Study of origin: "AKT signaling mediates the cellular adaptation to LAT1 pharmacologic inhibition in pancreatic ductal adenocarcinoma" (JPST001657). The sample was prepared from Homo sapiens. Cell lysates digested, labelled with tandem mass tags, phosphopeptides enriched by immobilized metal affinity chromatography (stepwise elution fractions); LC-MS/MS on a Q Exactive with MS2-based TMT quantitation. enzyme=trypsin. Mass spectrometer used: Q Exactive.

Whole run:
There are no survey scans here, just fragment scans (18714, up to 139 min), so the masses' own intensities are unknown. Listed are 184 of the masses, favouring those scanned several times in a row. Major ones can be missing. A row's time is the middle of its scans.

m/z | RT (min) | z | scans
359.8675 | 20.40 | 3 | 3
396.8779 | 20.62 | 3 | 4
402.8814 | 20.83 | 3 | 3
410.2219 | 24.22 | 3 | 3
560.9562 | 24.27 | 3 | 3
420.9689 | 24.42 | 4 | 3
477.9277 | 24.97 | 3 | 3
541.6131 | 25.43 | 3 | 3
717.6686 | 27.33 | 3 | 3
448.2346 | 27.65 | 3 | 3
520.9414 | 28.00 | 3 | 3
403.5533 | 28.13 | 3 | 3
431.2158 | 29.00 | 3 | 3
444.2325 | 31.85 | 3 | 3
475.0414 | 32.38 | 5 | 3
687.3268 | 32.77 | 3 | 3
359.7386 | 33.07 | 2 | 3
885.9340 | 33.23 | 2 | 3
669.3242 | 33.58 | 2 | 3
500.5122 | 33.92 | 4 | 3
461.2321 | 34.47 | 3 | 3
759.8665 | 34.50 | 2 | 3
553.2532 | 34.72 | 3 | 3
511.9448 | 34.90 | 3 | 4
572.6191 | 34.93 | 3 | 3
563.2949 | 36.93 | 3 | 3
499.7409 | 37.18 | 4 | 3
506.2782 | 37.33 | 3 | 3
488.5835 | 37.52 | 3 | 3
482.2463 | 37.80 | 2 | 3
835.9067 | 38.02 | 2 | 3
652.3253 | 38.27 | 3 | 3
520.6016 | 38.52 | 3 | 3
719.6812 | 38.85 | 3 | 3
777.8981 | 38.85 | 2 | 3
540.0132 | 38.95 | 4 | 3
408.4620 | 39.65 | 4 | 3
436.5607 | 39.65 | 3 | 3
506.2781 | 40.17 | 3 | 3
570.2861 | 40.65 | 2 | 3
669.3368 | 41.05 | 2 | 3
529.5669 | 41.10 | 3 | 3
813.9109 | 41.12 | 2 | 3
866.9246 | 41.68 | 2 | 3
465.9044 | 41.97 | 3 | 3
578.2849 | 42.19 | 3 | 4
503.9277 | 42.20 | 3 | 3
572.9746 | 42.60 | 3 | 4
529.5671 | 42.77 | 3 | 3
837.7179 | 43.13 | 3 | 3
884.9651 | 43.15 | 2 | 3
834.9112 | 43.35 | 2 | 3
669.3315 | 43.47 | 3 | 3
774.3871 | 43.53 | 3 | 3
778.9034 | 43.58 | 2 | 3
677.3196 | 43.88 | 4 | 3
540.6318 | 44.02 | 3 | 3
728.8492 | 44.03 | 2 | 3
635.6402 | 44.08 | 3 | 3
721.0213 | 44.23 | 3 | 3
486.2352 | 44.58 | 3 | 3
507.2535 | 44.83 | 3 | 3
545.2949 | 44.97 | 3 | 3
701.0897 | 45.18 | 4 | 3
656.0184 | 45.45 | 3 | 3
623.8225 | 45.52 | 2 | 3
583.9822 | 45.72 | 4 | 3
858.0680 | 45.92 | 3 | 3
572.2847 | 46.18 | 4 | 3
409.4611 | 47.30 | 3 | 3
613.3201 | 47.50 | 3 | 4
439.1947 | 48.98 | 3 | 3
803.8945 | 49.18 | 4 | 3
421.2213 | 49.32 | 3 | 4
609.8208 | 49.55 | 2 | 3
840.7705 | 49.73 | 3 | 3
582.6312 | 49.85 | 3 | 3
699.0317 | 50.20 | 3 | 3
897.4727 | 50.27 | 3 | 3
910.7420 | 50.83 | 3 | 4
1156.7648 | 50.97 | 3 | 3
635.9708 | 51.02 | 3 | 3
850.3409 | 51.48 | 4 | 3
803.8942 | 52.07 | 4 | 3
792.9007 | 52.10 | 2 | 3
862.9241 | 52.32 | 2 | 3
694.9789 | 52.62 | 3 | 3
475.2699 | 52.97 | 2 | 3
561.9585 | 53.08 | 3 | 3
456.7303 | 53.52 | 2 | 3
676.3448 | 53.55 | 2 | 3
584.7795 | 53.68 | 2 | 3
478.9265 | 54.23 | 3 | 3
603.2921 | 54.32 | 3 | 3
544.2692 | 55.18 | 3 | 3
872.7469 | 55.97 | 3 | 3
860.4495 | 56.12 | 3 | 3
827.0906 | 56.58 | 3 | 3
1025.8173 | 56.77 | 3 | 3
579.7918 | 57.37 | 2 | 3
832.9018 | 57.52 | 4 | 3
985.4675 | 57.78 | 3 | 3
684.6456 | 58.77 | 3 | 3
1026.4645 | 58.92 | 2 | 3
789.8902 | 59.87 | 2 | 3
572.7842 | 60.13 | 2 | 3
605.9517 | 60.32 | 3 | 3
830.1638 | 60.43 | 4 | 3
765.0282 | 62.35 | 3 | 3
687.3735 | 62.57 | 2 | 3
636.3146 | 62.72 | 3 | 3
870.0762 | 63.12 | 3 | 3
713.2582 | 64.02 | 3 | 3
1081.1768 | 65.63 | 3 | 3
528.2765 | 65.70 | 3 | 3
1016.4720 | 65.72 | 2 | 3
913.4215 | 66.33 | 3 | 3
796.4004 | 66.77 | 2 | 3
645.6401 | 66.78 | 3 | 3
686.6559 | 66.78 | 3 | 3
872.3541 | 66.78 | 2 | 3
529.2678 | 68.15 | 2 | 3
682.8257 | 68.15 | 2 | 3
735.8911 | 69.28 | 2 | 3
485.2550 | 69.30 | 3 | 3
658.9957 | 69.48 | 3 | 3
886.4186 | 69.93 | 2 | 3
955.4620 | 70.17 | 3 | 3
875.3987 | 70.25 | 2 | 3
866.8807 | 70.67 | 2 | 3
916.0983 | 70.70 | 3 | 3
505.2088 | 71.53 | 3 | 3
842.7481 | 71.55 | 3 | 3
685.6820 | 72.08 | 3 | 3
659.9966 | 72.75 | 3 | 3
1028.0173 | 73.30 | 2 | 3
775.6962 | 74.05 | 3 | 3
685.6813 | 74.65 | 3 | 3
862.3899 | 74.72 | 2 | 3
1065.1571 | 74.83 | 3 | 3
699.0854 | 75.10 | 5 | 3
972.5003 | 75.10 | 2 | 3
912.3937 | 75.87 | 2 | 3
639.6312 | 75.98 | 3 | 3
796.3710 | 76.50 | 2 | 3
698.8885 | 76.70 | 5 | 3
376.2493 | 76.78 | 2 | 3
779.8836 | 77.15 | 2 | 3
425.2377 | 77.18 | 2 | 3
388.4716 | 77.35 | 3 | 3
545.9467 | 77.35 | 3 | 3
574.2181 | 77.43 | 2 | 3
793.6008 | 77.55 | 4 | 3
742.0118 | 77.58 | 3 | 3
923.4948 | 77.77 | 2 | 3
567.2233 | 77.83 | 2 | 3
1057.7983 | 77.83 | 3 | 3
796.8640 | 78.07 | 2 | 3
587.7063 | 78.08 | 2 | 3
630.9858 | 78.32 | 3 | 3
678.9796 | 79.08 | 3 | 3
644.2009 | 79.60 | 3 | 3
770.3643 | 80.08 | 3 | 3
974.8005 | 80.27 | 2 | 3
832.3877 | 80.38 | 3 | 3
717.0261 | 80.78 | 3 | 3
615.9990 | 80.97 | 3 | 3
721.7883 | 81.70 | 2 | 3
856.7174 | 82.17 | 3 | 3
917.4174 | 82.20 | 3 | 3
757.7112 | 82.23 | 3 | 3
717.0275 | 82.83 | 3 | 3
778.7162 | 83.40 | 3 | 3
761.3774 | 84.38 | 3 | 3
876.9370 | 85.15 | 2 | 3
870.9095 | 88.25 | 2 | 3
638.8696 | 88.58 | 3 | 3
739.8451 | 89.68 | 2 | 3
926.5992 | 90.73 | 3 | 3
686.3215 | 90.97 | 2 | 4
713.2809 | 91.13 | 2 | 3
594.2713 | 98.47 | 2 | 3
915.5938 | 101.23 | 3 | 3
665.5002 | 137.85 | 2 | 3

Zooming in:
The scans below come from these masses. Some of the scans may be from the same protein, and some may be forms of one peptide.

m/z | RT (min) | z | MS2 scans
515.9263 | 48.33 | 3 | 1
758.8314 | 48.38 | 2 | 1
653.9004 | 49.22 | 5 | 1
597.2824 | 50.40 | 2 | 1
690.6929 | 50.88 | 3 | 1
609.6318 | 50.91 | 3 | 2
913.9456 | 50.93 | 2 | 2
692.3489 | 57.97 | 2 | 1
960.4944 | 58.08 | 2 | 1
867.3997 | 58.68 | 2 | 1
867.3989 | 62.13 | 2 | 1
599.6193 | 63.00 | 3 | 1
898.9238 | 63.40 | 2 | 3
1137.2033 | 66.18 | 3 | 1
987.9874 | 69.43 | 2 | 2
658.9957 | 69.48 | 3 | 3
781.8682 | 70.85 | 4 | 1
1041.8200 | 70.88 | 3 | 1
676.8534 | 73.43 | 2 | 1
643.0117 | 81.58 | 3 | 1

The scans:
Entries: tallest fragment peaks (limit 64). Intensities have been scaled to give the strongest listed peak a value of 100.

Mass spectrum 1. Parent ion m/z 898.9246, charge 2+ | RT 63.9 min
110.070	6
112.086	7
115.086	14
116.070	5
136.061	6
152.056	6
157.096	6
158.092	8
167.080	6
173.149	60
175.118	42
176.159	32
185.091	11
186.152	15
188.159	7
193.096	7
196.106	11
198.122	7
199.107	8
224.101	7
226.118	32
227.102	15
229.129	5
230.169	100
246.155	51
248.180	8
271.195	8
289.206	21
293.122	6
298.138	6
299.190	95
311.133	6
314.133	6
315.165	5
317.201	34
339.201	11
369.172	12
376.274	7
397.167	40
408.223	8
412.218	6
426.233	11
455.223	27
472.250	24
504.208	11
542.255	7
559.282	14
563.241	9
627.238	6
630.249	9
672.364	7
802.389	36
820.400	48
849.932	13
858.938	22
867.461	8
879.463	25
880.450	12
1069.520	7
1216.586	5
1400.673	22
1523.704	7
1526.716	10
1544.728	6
Proposed peptide: (+229.16)-S(+79.97)PSFGDPQLSPEAR
Reliability: 0.99
Other candidates: none
Ion assignments: immonium R-NH3 (112.086); y1-NH3 (158.092); y1 (175.118); y2-NH3 (229.129); cleaved tag (230.169); y2 (246.155); internal PEA (298.138); internal SPE (314.133); internal PQL (339.201); a1 (369.172); b1 (397.167); internal PQLS (426.233); y4-NH3 (455.223); y4 (472.250); internal PSFGD (504.208); y5-NH3 (542.255); y5 (559.282); b3-H2O (563.241); y6 (672.364); b6-H3PO4 (802.389); p-H3PO4++ (849.932); y8-H2O (879.463); y8-NH3 (880.450); y10 (1069.520); y11 (1216.586); y13 (1400.673)

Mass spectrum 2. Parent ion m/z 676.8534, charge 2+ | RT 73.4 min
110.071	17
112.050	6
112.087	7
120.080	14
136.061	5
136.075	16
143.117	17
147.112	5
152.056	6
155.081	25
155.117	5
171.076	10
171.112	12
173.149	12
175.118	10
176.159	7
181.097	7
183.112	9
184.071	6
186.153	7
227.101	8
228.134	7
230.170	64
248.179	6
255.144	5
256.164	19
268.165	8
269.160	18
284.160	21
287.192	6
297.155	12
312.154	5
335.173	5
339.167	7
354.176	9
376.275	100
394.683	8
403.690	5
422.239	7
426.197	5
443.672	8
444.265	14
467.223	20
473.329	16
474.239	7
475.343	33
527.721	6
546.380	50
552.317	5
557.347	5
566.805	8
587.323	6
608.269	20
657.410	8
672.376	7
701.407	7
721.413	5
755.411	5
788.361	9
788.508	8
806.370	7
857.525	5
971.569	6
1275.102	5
Proposed peptide: (+42.01)-AGLNS(+79.97)LEAVK(+229.16)
Reliability: 0.99
Other candidates: none
Ion assignments: b2 (171.076); cleaved tag (230.170); a3 (256.164); b3 (284.160); y1 (376.275); b5-H3PO4 (467.223); y2 (475.343); y3 (546.380); y4-H2O (657.410); y5 (788.508); y6-H3PO4 (857.525); y7-H3PO4 (971.569)

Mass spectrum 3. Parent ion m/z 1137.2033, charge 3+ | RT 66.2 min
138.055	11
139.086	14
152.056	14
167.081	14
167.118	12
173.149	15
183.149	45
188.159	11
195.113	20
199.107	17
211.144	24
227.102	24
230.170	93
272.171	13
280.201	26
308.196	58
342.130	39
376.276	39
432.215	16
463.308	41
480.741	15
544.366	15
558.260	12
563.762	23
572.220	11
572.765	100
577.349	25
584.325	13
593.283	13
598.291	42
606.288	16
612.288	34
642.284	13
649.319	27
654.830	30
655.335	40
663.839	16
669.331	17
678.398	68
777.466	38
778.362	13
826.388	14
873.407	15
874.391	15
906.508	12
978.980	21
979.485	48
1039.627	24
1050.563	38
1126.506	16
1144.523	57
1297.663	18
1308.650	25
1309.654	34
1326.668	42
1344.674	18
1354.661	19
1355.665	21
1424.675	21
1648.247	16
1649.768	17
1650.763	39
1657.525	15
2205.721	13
Proposed peptide: (+229.16)-EREC(+57.02)SPSS(+79.97)PLPPLPEDEEGSEVTNSK(+229.16) picked at isotope +1
Reliability: 0.70
Other candidates: (+229.16)-EREC(+57.02)SPS(+79.97)SPLPPLPEDEEGSEVTNSK(+229.16) picked at isotope +1 (confidence 0.15); (+229.16)-EREC(+57.02)S(+79.97)PSSPLPPLPEDEEGSEVTNSK(+229.16) picked at isotope +1 (confidence 0.05)
The peaks do not settle the modification site.
Ion assignments under the best match: cleaved tag (230.170); internal PLP (308.196); internal PED (342.130); y1 (376.276); y2 (463.308); b8-H3PO4++ (572.765); y3 (577.349); internal PPLPED (649.319); y10++ (654.830); y10++ isotope (655.335); y4 (678.398); y5 (777.466); b5-H2O (873.407); b5-NH3 (874.391); y6 (906.508); y16++ (978.980); y16++ isotope (979.485); y8 (1050.563); b8-H3PO4 (1144.523); y10 (1308.650); y10 isotope (1309.654); b10-H3PO4 (1354.661); b10-H3PO4 isotope (1355.665); y13 (1649.768); y13 isotope (1650.763)

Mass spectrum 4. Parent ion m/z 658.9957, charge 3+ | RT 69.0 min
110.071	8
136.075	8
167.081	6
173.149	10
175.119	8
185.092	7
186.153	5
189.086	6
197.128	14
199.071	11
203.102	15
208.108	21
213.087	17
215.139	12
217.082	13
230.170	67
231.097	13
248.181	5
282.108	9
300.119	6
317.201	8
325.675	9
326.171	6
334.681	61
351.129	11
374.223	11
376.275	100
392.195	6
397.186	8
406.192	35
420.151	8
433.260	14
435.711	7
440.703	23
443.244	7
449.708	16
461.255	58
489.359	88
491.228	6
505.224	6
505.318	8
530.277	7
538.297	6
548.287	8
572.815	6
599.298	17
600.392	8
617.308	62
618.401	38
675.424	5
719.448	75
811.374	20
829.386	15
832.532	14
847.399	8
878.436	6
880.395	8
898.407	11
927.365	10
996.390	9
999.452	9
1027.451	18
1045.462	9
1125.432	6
Proposed peptide: (+229.16)-SGSSS(+79.97)PDSEITELK(+229.16)
Reliability: 0.98
Other candidates: none
Ion assignments: internal PD-CO (185.092); internal SE-CO (189.086); internal IT-H2O (197.128); internal SE-H2O (199.071); internal TE-CO (203.102); internal PD (213.087); internal IT (215.139); internal SE (217.082); cleaved tag (230.170); internal TE (231.097); internal PDS-H2O (282.108); internal PDS (300.119); b1 (317.201); b2 (374.223); y1 (376.275); a3 (433.260); b3-H2O (443.244); b3 (461.255); y2 (489.359); b4-H2O (530.277); b4 (548.287); y3-H2O (600.392); b5-H3PO4 (617.308); y3 (618.401); y4 (719.448); b7-H3PO4 (829.386); y5 (832.532); b7 (927.365); b8-H2O (996.390); b9-H3PO4 (1045.462); b9-H2O (1125.432)

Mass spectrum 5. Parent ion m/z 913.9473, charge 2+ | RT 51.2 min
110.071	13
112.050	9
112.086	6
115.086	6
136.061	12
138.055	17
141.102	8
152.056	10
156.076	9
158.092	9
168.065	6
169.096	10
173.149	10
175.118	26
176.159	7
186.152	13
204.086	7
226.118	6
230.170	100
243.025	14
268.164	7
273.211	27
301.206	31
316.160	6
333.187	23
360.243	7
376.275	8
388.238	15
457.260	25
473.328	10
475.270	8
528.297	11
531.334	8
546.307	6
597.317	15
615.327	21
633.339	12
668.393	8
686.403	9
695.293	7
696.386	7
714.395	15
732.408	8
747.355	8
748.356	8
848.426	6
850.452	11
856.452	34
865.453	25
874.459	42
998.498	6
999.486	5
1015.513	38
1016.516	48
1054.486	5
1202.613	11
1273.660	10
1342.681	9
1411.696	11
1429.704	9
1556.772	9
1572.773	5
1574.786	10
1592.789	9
Proposed peptide: (+229.16)-ASSAS(+79.97)VPAVGASAEGTR
Reliability: 0.95
Other candidates: none
Ion assignments: immonium R-NH3 (112.086); y1-NH3 (158.092); y1 (175.118); cleaved tag (230.170); internal VPA (268.164); a1 (273.211); b1 (301.206); y3-NH3 (316.160); y3 (333.187); a2 (360.243); b2 (388.238); b3-H2O (457.260); b3 (475.270); b4-H2O (528.297); b4 (546.307); b5-H3PO4 (615.327); b5-H2O (695.293); b6-H3PO4 (714.395); y8 (748.356); y11 (1015.513); y11 isotope (1016.516)

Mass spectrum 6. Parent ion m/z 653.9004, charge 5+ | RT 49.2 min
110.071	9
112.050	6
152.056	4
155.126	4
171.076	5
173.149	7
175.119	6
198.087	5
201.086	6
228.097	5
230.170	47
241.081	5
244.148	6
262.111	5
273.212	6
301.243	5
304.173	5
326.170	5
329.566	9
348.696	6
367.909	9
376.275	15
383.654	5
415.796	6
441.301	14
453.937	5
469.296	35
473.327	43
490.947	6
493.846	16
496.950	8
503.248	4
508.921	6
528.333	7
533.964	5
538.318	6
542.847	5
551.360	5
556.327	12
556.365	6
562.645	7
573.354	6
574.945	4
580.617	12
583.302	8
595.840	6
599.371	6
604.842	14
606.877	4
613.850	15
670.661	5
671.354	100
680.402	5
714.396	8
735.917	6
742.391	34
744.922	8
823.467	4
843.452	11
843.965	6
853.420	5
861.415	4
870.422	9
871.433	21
Proposed peptide: unknown

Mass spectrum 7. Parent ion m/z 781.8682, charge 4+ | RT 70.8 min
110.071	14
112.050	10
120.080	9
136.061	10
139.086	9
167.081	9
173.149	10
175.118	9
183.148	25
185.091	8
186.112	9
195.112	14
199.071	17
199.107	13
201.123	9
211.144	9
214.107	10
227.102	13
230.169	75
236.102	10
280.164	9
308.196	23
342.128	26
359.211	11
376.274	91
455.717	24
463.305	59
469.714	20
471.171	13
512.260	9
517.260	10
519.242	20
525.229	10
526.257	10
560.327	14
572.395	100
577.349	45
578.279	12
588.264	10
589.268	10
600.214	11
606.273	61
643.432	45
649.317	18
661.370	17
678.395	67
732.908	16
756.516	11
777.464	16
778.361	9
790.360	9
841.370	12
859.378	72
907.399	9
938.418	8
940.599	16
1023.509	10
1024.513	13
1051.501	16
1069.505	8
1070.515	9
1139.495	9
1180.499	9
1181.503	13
Proposed peptide: (+229.16)-EC(+57.02)SPSS(+79.97)PLPPLPEDEEGSEVTNSK(+229.16) picked at isotope +1
Reliability: 0.85
Other candidates: none
Ion assignments: cleaved tag (230.169); internal PLP (308.196); internal PED (342.128); b1 (359.211); y1 (376.274); y2 (463.305); internal PEDE (471.171); b2 (519.242); y3-NH3 (560.327); y3 (577.349); a3 (578.279); b3-H2O (588.264); b3-H2O isotope (589.268); internal PEDEE (600.214); b3 (606.273); internal PPLPED (649.317); y4-NH3 (661.370); y4 (678.395); y5 (777.464); b5 (790.360); b6-H3PO4 (859.378); b8-H3PO4 (1069.505); b8-H3PO4 isotope (1070.515)

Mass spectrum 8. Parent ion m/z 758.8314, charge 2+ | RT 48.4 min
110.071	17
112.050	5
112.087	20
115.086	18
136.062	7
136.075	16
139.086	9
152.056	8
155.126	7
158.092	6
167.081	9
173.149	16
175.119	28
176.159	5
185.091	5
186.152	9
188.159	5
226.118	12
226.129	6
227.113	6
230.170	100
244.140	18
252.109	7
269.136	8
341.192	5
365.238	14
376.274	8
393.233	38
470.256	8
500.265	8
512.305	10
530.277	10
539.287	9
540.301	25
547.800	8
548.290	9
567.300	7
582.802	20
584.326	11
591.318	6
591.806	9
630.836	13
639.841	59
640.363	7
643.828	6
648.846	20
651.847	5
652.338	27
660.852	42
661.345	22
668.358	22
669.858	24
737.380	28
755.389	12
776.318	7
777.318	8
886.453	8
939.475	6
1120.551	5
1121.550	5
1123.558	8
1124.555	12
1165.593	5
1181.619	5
Proposed peptide: (+229.16)-YFQS(+79.97)PSRS(+79.97)R
Reliability: 0.80
Other candidates: (+229.16)-YFQSPS(+79.97)RS(+79.97)R (confidence 0.20)
The peaks do not settle the modification site.
Ion assignments under the best match: immonium R-NH3 (112.087); immonium Y (136.075); y1-NH3 (158.092); y1 (175.119); cleaved tag (230.170); y2-H3PO4 (244.140); internal PSR (341.192); a1 (365.238); b1 (393.233); a2 (512.305); b7-H3PO4++ (539.287); b2 (540.301); y5-H3PO4 (584.326); a3 (640.363); b3 (668.358); b4-H3PO4 (737.380)

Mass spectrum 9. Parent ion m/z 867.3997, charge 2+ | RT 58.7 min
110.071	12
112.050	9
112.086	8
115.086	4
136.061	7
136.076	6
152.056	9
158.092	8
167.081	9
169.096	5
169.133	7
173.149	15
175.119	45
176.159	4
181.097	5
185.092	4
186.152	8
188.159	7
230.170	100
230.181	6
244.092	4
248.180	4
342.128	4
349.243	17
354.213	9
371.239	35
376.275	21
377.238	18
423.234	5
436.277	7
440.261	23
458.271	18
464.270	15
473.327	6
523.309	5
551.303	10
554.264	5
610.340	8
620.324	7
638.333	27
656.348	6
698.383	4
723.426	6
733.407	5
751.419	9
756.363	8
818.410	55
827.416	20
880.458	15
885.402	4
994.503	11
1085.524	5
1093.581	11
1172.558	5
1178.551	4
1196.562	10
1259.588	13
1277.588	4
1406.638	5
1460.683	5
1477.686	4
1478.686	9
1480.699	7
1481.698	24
Proposed peptide: (+229.16)-FSSSIENSDS(+79.97)PVR
Reliability: 0.90
Other candidates: (+229.16)-FSSSIENS(+79.97)DSPVR (confidence 0.10)
The peaks do not settle the modification site.
Ion assignments under the best match: immonium R-NH3 (112.086); y1-NH3 (158.092); y1 (175.119); cleaved tag (230.170); internal EN (244.092); a1 (349.243); y3-NH3 (354.213); y3 (371.239); b1 (377.238); a2 (436.277); y4-H3PO4 (440.261); b2 (464.270); a3 (523.309); b3 (551.303); a4 (610.340); b4-H2O (620.324); b4 (638.333); a5 (723.426); b5-H2O (733.407); b5 (751.419); y7-H3PO4 (756.363); p-H3PO4++ (818.410); b6 (880.458); y8-H3PO4 (885.402); b7 (994.503); y10-H3PO4 (1085.524); y11-H3PO4 (1172.558); b9-H2O (1178.551); b9 (1196.562); y12-H3PO4 (1259.588)

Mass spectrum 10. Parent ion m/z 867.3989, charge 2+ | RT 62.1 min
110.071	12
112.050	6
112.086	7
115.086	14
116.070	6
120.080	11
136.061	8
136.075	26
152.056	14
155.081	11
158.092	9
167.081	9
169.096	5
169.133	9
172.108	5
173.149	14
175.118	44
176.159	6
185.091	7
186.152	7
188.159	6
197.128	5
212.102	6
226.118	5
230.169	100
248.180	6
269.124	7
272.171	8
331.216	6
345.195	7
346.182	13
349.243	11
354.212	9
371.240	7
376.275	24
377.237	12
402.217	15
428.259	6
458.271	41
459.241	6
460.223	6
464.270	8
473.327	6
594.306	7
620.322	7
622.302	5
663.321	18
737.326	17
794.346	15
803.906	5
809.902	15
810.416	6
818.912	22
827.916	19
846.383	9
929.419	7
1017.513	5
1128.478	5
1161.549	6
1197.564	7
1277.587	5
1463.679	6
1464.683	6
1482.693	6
Same precursor as scan 9, but 3 min later. A modification may sit on another residue here, which would move the fragments between the two sites. Shared peaks include scan 9's b1, b2, y1 and y3.
Proposed peptide: (+229.16)-FSS(+79.97)SIENSDSPVR
Reliability: 0.55
Other candidates: (+229.16)-FSSS(+79.97)IENSDSPVR (confidence 0.35); (+229.16)-FSSSIENS(+79.97)DSPVR (confidence 0.05)
The peaks do not settle the modification site.
Ion assignments under the best match: immonium R-NH3 (112.086); immonium F (120.080); y1-NH3 (158.092); y1 (175.118); cleaved tag (230.169); a1 (349.243); y3-NH3 (354.212); y3 (371.240); b1 (377.237); y4 (458.271); b2 (464.270); b4-H3PO4 (620.322)

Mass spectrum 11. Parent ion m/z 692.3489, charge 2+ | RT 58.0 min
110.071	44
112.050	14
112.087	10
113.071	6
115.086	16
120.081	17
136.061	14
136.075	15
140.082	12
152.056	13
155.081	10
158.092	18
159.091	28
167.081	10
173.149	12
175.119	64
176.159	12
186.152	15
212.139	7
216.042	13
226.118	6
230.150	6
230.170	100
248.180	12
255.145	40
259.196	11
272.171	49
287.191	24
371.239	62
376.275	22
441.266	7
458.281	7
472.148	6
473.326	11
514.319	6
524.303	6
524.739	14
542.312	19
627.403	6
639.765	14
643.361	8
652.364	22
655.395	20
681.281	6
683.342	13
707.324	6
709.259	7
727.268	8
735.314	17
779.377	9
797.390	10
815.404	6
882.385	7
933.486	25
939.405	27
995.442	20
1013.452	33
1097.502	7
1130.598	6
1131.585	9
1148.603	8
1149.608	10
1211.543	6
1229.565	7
Proposed peptide: (+229.16)-GPGTLY(+79.97)DVPR
Reliability: 0.99
Other candidates: none
Ion assignments: immonium R-NH3 (112.087); immonium Y (136.075); y1-NH3 (158.092); y1 (175.119); immonium Y(ph) (216.042); cleaved tag (230.170); y2-NH3 (255.145); a1 (259.196); y2 (272.171); b1 (287.191); y3 (371.239); b3 (441.266); internal LY(+79.97)D (472.148); a4 (514.319); b4-H2O (524.303); b4 (542.312); a5 (627.403); p-H3PO4++ (643.361); b5 (655.395); p-H2O++ (683.342); internal PGTLY(+79.97)D (727.268); b7-H2O (995.442); b7 (1013.452); y9 (1097.502)

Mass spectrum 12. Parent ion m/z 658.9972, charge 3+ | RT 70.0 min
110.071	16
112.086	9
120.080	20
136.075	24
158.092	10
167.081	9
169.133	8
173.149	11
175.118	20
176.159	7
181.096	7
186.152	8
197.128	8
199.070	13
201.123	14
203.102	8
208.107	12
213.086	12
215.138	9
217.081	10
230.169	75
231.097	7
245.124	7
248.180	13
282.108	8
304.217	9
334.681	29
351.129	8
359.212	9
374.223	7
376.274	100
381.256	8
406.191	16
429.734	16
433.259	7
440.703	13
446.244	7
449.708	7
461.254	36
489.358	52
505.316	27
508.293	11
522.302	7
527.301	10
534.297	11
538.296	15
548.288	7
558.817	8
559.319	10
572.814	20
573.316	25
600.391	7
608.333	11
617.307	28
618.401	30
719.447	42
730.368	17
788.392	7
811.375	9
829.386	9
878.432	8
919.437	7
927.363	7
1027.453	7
The same precursor as scan 4. Recurring here: scan 4's b2, b3, b4, b7, y1, y2, y3 and y4.
Proposed peptide: (+229.16)-SGSSS(+79.97)PDSEITELK(+229.16)
Reliability: 0.98
Other candidates: none
Ion assignments: cleaved tag (230.169); b2 (374.223); y1 (376.274); a3 (433.259); b3 (461.254); y2 (489.358); b4 (548.288); y8-H2O++ (573.316); y3-H2O (600.391); b5-H3PO4 (617.307); y3 (618.401); y4 (719.447); b7-H3PO4 (829.386); b7 (927.363)

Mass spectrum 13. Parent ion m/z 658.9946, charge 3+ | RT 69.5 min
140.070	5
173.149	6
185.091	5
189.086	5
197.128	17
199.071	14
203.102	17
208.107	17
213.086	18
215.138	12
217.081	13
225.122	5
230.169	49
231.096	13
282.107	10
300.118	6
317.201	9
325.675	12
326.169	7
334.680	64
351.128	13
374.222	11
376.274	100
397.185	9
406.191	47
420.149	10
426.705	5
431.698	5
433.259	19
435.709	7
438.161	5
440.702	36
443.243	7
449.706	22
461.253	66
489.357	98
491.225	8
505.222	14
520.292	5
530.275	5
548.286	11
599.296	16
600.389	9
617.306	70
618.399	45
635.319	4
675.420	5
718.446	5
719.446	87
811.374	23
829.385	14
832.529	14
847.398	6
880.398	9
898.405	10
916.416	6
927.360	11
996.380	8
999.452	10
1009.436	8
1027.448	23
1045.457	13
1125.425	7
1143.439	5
Same precursor as scan 4. The peaks in common include that scan's b3, b4, b7, y1, y2, y3, y4 and y5.
Proposed peptide: (+229.16)-SGSSS(+79.97)PDSEITELK(+229.16)
Reliability: 0.95
Other candidates: none
Ion assignments: internal PD-CO (185.091); internal SE-CO (189.086); internal IT-H2O (197.128); internal SE-H2O (199.071); internal TE-CO (203.102); internal PD (213.086); internal IT (215.138); internal SE (217.081); cleaved tag (230.169); internal TE (231.096); internal PDS-H2O (282.107); internal PDS (300.118); b1 (317.201); b2 (374.222); y1 (376.274); a3 (433.259); b3-H2O (443.243); b3 (461.253); y2 (489.357); a4 (520.292); b4-H2O (530.275); b4 (548.286); y3-H2O (600.389); b5-H3PO4 (617.306); y3 (618.399); y4 (719.446); b7-H3PO4 (829.385); y5 (832.529); b8-H3PO4 (916.416); b7 (927.360); b8-H2O (996.380); b9-H3PO4 (1045.457); b9-H2O (1125.425); b9 (1143.439)

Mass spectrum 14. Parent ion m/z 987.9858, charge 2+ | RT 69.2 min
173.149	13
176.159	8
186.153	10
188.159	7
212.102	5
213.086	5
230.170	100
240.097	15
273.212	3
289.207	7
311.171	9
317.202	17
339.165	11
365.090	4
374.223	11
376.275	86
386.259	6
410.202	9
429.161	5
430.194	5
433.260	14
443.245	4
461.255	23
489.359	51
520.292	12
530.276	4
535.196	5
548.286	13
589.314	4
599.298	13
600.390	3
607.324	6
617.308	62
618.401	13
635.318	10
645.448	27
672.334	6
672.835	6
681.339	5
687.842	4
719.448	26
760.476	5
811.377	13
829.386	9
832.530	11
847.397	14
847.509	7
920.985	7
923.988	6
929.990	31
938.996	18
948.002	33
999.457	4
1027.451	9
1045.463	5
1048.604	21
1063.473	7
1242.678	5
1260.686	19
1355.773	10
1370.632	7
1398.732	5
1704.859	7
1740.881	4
The same neutral mass as scan 13, in a different charge state and at about the same time. Shared peaks include that scan's b2, b3, b4, y1, y2, y3, y4 and y5.
Proposed peptide: (+229.16)-SGSSS(+79.97)PDSEITELK(+229.16)
Reliability: 0.95
Other candidates: none
Ion assignments: internal PD (213.086); cleaved tag (230.170); a1 (289.207); b1 (317.202); b2 (374.223); y1 (376.275); internal PDSE (429.161); a3 (433.260); b3-H2O (443.245); b3 (461.255); y2 (489.359); a4 (520.292); b4-H2O (530.276); b4 (548.286); y3-H2O (600.390); b5-H3PO4 (617.308); y3 (618.401); y4 (719.448); b7-H3PO4 (829.386); y5 (832.530); p-H3PO4++ (938.996); b9-H3PO4 (1045.463); y7 (1048.604); y9-H2O (1242.678); y9 (1260.686)

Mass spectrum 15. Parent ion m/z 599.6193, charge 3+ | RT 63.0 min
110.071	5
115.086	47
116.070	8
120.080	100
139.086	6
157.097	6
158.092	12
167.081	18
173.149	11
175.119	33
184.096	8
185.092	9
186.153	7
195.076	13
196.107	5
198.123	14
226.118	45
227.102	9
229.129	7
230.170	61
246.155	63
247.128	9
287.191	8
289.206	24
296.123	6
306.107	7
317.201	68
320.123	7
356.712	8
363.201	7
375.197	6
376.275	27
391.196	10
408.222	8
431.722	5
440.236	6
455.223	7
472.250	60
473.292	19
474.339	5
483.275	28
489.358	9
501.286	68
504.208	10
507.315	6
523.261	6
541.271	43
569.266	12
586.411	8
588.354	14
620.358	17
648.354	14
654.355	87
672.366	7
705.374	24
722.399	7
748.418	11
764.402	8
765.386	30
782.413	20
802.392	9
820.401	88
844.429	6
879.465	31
The same neutral mass as scan 1, at another charge. A modification may sit on another residue here, which would move the fragments between the two sites. Shared peaks include scan 1's y1, y2 and y4.
Proposed peptide: (+229.16)-SPSFGDPQLS(+79.97)PEAR
Reliability: 0.99
Other candidates: none
Ion assignments: immonium F (120.080); internal PS-CO (157.097); y1-NH3 (158.092); internal PS-H2O (167.081); y1 (175.119); internal PS (185.092); internal PQ-CO (198.123); internal PQ (226.118); internal PE (227.102); y2-NH3 (229.129); cleaved tag (230.170); y2 (246.155); a1 (289.206); b1 (317.201); y5++ (320.123); y3 (375.197); y8-H3PO4++ (440.236); y4-NH3 (455.223); y4 (472.250); a3 (473.292); b3-H2O (483.275); b3 (501.286); internal PSFGD (504.208); y5-H3PO4 (541.271); a4 (620.358); b4 (648.354); y6-H3PO4 (654.355); b5 (705.374); y7-H3PO4 (782.413); b6-H2O (802.392); b6 (820.401); y8-H3PO4 (879.465)

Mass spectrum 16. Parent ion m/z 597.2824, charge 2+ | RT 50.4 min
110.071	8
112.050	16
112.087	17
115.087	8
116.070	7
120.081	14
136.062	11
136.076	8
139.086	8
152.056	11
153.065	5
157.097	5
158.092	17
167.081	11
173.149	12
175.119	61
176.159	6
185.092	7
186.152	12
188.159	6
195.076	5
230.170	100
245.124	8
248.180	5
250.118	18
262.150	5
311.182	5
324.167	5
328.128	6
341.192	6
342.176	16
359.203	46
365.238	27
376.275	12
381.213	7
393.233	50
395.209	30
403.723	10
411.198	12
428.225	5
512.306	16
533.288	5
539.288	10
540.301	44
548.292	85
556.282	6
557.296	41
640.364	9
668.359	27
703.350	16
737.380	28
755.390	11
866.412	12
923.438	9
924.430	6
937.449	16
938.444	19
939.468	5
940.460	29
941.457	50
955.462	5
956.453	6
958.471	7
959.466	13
Proposed peptide: (+229.16)-YFQS(+79.97)PSR
Reliability: 0.99
Other candidates: none
Ion assignments: immonium R-NH3 (112.087); immonium F (120.081); immonium Y (136.076); internal PS-CO (157.097); y1-NH3 (158.092); internal PS-H2O (167.081); y1 (175.119); internal PS (185.092); cleaved tag (230.170); y2-NH3 (245.124); y2 (262.150); y3-H2O (341.192); y3-NH3 (342.176); y3 (359.203); a1 (365.238); b1 (393.233); y4-H3PO4 (428.225); a2 (512.306); b2 (540.301); p-H3PO4++ (548.292); y5-H3PO4 (556.282); a3 (640.364); b3 (668.359); y6-H3PO4 (703.350); b4-H3PO4 (737.380)

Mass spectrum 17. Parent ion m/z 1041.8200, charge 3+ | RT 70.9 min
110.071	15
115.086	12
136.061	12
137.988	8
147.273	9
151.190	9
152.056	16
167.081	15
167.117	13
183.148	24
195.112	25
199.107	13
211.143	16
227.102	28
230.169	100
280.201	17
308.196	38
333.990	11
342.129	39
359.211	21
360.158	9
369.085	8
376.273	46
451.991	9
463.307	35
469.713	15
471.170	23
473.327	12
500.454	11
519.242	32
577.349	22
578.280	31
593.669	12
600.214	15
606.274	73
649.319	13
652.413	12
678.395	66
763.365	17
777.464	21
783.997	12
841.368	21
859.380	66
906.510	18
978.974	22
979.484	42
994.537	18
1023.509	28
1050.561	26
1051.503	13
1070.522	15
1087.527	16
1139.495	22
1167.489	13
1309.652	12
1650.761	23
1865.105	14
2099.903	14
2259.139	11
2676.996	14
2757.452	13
Proposed peptide: (+229.16)-EC(+57.02)SPSS(+79.97)PLPPLPEDEEGSEVTNSK(+229.16)
Reliability: 0.65
Other candidates: (+229.16)-EC(+57.02)SPS(+79.97)SPLPPLPEDEEGSEVTNSK(+229.16) (confidence 0.30)
The peaks do not settle the modification site.
Ion assignments under the best match: cleaved tag (230.169); internal PLP (308.196); internal PED (342.129); b1 (359.211); y1 (376.273); y2 (463.307); internal PEDE (471.170); b2 (519.242); y3 (577.349); a3 (578.280); internal PEDEE (600.214); b3 (606.274); internal PPLPED (649.319); y4 (678.395); y5 (777.464); b6-H3PO4 (859.380); y6 (906.510); y16++ (978.974); y16++ isotope (979.484); y8 (1050.561); a8 (1139.495); b8 (1167.489)

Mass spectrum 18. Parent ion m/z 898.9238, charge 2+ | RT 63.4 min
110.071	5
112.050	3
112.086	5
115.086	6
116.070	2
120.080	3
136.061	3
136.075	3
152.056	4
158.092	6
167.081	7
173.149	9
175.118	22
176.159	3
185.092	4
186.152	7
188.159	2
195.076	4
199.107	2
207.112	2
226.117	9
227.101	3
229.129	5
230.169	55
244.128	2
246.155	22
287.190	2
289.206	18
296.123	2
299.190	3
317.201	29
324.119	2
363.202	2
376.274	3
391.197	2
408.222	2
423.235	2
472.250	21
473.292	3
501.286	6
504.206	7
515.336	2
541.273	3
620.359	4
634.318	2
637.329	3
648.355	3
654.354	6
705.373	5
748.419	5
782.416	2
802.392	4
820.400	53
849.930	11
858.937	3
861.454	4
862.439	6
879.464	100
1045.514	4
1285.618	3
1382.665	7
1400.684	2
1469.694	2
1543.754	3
Same precursor as scan 1. A modification may sit on another residue here, which would move the fragments between the two sites. Shared peaks include scan 1's y1, y2 and y4.
Proposed peptide: (+229.16)-SPSFGDPQLS(+79.97)PEAR
Reliability: 0.99
Other candidates: none
Ion assignments: immonium R-NH3 (112.086); immonium F (120.080); y1-NH3 (158.092); internal PS-H2O (167.081); y1 (175.118); internal PS (185.092); internal PE-CO (199.107); internal PQ (226.117); internal PE (227.101); y2-NH3 (229.129); cleaved tag (230.169); y2 (246.155); a1 (289.206); b1 (317.201); y4 (472.250); a3 (473.292); b3 (501.286); internal PSFGD (504.206); y5-H3PO4 (541.273); a4 (620.359); b4 (648.355); y6-H3PO4 (654.354); b5 (705.373); y7-H3PO4 (782.416); b6-H2O (802.392); b6 (820.400); p-H3PO4++ (849.930); y8-H3PO4 (879.464); b8 (1045.514); y12-H3PO4 (1285.618); y13-H3PO4 (1382.665)

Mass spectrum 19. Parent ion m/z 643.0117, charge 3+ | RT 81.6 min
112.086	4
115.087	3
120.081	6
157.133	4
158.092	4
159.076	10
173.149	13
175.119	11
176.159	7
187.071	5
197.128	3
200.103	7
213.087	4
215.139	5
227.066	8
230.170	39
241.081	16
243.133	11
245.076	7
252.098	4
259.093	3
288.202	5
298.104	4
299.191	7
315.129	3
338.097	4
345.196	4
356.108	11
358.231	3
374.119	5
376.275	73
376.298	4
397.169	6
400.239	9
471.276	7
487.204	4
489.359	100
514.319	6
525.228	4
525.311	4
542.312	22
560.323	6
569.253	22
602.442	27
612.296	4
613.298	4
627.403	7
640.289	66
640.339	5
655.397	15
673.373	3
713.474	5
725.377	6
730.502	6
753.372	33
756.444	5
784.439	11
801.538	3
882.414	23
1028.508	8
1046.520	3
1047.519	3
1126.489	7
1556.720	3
Proposed peptide: (+229.16)-S(+79.97)TAALEEDAQILK(+229.16)
Reliability: 0.95
Other candidates: (+229.16)-ST(+79.97)AALEEDAQILK(+229.16) (confidence 0.05)
The peaks do not settle the modification site.
Ion assignments under the best match: internal DA-CO (159.076); internal DA (187.071); internal AQ (200.103); internal LE-CO (215.139); internal ED-H2O (227.066); cleaved tag (230.170); internal EE-H2O (241.081); internal LE (243.133); internal ED (245.076); internal EE (259.093); internal DAQ (315.129); internal EED-H2O (356.108); internal EED (374.119); y1 (376.275); b1 (397.169); b2-H3PO4 (400.239); b3-H3PO4 (471.276); internal LEED (487.204); y2 (489.359); b4-H3PO4 (542.312); b3 (569.253); y3 (602.442); a4 (612.296); b4 (640.289); b5-H3PO4 (655.397); y4-NH3 (713.474); a5 (725.377); y4 (730.502); b5 (753.372); b6-H3PO4 (784.439); y5 (801.538); b6 (882.414); b8-H3PO4 (1028.508); b8 (1126.489)

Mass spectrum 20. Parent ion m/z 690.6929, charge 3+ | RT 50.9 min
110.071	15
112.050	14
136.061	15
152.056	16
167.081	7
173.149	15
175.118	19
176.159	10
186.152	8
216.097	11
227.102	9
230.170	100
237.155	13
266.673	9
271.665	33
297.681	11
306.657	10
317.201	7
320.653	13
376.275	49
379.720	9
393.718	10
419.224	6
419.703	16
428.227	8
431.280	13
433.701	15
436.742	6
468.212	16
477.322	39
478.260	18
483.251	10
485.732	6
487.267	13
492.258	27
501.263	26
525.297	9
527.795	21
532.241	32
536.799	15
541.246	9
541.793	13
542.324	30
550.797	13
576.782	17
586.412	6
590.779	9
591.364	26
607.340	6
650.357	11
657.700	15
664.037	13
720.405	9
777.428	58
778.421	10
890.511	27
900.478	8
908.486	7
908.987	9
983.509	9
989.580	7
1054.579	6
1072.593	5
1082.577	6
Proposed peptide: (+229.16)-SRS(+79.97)PESQVIGENTK(+229.16)
Reliability: 0.98
Other candidates: none
Ion assignments: internal SQ (216.097); internal PE (227.102); cleaved tag (230.170); b2++ (237.155); b3-H3PO4++ (271.665); b1 (317.201); b3++ (320.653); y1 (376.275); b6-H3PO4++ (428.227); b5++ (433.701); b6-H2O++ (468.212); y2 (477.322); b7-H3PO4++ (492.258); b7-H2O++ (532.241); b7++ (541.246); b8-H3PO4++ (541.793); b3-H3PO4 (542.324); b8++ (590.779); y3 (591.364); y4 (720.405); y5 (777.428); y6 (890.511); b7-H3PO4 (983.509); y7 (989.580); b8-H3PO4 (1082.577)

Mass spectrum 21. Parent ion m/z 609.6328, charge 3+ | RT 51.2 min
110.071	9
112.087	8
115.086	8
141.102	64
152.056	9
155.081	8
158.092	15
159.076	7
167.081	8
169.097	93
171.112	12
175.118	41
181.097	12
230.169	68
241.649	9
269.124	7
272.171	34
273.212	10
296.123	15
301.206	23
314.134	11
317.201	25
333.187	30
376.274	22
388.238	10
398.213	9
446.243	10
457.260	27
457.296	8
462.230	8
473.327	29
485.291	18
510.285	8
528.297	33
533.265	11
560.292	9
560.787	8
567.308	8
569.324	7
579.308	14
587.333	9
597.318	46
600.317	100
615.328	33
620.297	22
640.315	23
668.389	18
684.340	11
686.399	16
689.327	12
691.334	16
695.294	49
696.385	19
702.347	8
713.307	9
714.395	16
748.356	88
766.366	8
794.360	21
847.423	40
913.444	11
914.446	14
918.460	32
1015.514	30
Same neutral mass as scan 5, at another charge and at about the same time. A modification may sit on another residue here, which would move the fragments between the two sites. Recurring here: scan 5's b1, b2, y1, y3, y8 and y11.
Proposed peptide: (+229.16)-ASS(+79.97)ASVPAVGASAEGTR
Reliability: 0.95
Other candidates: none
Ion assignments: immonium R-NH3 (112.087); y1-NH3 (158.092); y1 (175.118); cleaved tag (230.169); a1 (273.212); b1 (301.206); y3 (333.187); b2 (388.238); b3-H3PO4 (457.260); y4 (462.230); b4-H3PO4 (528.297); y5 (533.265); b5-H3PO4 (615.328); y6 (620.297); y7 (691.334); b5-H2O (695.294); b5 (713.307); b6-H3PO4 (714.395); y8 (748.356); b6-H2O (794.360); y9 (847.423); y10 (918.460); y11 (1015.514)

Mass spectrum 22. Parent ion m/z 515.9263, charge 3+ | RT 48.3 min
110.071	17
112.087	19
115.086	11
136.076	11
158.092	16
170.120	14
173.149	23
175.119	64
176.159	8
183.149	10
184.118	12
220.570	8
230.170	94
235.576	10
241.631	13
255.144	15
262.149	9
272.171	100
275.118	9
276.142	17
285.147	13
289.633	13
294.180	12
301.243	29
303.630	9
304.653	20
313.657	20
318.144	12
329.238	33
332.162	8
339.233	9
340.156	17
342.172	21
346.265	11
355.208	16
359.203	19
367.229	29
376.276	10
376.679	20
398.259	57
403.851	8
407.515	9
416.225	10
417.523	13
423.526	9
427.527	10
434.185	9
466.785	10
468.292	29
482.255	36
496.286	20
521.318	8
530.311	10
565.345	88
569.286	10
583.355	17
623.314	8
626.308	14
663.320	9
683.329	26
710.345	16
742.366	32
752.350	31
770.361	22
Proposed peptide: (+229.16)-HDSGGSLPLT(+79.97)PR
Reliability: 0.99
Other candidates: none
Ion assignments: immonium H (110.071); immonium R-NH3 (112.087); y1-NH3 (158.092); y1 (175.119); b1++ (184.118); cleaved tag (230.170); b2++ (241.631); y2-NH3 (255.144); y2 (272.171); b3-H2O++ (276.142); b3++ (285.147); b4-H2O++ (304.653); b4++ (313.657); y5++ (332.162); a1 (339.233); b5++ (342.172); y3-H3PO4 (355.208); b1 (367.229); b6-H2O++ (376.679); y4-H3PO4 (468.292); b2 (482.255); y5-H3PO4 (565.345); b3 (569.286); b4 (626.308); y5 (663.320); b5 (683.329); a6 (742.366); b6-H2O (752.350); b6 (770.361)

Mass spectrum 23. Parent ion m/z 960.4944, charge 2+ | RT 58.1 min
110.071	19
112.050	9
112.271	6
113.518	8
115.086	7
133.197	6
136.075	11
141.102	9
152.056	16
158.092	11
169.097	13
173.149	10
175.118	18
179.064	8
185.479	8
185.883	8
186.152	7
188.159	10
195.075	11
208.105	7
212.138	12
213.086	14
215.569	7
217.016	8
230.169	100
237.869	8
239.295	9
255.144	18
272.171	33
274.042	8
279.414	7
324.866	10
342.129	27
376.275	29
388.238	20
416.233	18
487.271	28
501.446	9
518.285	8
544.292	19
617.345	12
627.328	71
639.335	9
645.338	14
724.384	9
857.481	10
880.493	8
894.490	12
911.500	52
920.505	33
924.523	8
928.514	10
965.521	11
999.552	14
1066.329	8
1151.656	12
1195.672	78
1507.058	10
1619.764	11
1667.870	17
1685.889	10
Proposed peptide: (+229.16)-GEAGT(+79.97)PVAAGTTAAAIPR
Reliability: 0.99
Other candidates: none
Ion assignments: y1-NH3 (158.092); y1 (175.118); cleaved tag (230.169); y2-NH3 (255.144); y2 (272.171); a2 (388.238); b2 (416.233); b3 (487.271); b4 (544.292); b5-H3PO4 (627.328); b6-H3PO4 (724.384); y9 (857.481); b8-H3PO4 (894.490); p-H3PO4++ (911.500); y10 (928.514); b9-H3PO4 (965.521); y11 (999.552); y13 (1195.672)

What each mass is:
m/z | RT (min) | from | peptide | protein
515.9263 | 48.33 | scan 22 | (+229.16)-HDSGGSLPLT(+79.97)PR | HEXIM2
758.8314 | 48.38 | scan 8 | (+229.16)-YFQS(+79.97)PSRS(+79.97)R (site uncertain) | SRSF7
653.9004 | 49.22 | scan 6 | no label | -
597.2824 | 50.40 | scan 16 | (+229.16)-YFQS(+79.97)PSR | SRSF7
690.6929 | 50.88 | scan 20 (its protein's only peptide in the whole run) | (+229.16)-SRS(+79.97)PESQVIGENTK(+229.16) | ZRANB2 (rests on one peptide)
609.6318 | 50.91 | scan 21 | (+229.16)-ASS(+79.97)ASVPAVGASAEGTR | PANK2
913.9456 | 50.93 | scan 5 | (+229.16)-ASSAS(+79.97)VPAVGASAEGTR | PANK2
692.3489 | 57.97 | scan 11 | (+229.16)-GPGTLY(+79.97)DVPR | BCAR1
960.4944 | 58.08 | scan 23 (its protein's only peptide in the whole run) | (+229.16)-GEAGT(+79.97)PVAAGTTAAAIPR | NUMBL (rests on one peptide)
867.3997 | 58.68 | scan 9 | (+229.16)-FSSSIENSDS(+79.97)PVR (site uncertain) | SVIL
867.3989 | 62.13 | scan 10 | (+229.16)-FSS(+79.97)SIENSDSPVR (site uncertain) | SVIL
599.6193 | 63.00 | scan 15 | (+229.16)-SPSFGDPQLS(+79.97)PEAR | SVIL
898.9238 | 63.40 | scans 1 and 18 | (+229.16)-SPSFGDPQLS(+79.97)PEAR | SVIL
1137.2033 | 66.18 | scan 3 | (+229.16)-EREC(+57.02)SPSS(+79.97)PLPPLPEDEEGSEVTNSK(+229.16) picked at isotope +1 (site uncertain) | LIN37
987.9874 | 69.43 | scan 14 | (+229.16)-SGSSS(+79.97)PDSEITELK(+229.16) | CTPS1
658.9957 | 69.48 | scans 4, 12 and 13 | (+229.16)-SGSSS(+79.97)PDSEITELK(+229.16) | CTPS1
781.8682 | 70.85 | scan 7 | (+229.16)-EC(+57.02)SPSS(+79.97)PLPPLPEDEEGSEVTNSK(+229.16) picked at isotope +1 | LIN37
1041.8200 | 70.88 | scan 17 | (+229.16)-EC(+57.02)SPSS(+79.97)PLPPLPEDEEGSEVTNSK(+229.16) (site uncertain) | LIN37
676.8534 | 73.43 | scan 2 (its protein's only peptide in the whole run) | (+42.01)-AGLNS(+79.97)LEAVK(+229.16) | TPM4 (rests on one peptide)
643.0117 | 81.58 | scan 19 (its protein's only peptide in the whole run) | (+229.16)-S(+79.97)TAALEEDAQILK(+229.16) (site uncertain) | ARHGEF7 (or a close relative) (rests on one peptide)

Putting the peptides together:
- Scans 1, 9, 10, 15 and 18: 2 peptides of Supervillin (SVIL, O95425). These scans cover residues 261-274 and 911-923 of its 2214 residues.
- Scans 3, 7 and 17: 2 peptides of Protein lin-37 homolog (LIN37, Q96GY3). These scans cover residues 131-156 of its 246 residues.
- Scans 8 and 16: 2 peptides of Serine/arginine-rich splicing factor 7 (SRSF7, Q16629). These scans cover residues 189-197 of its 238 residues.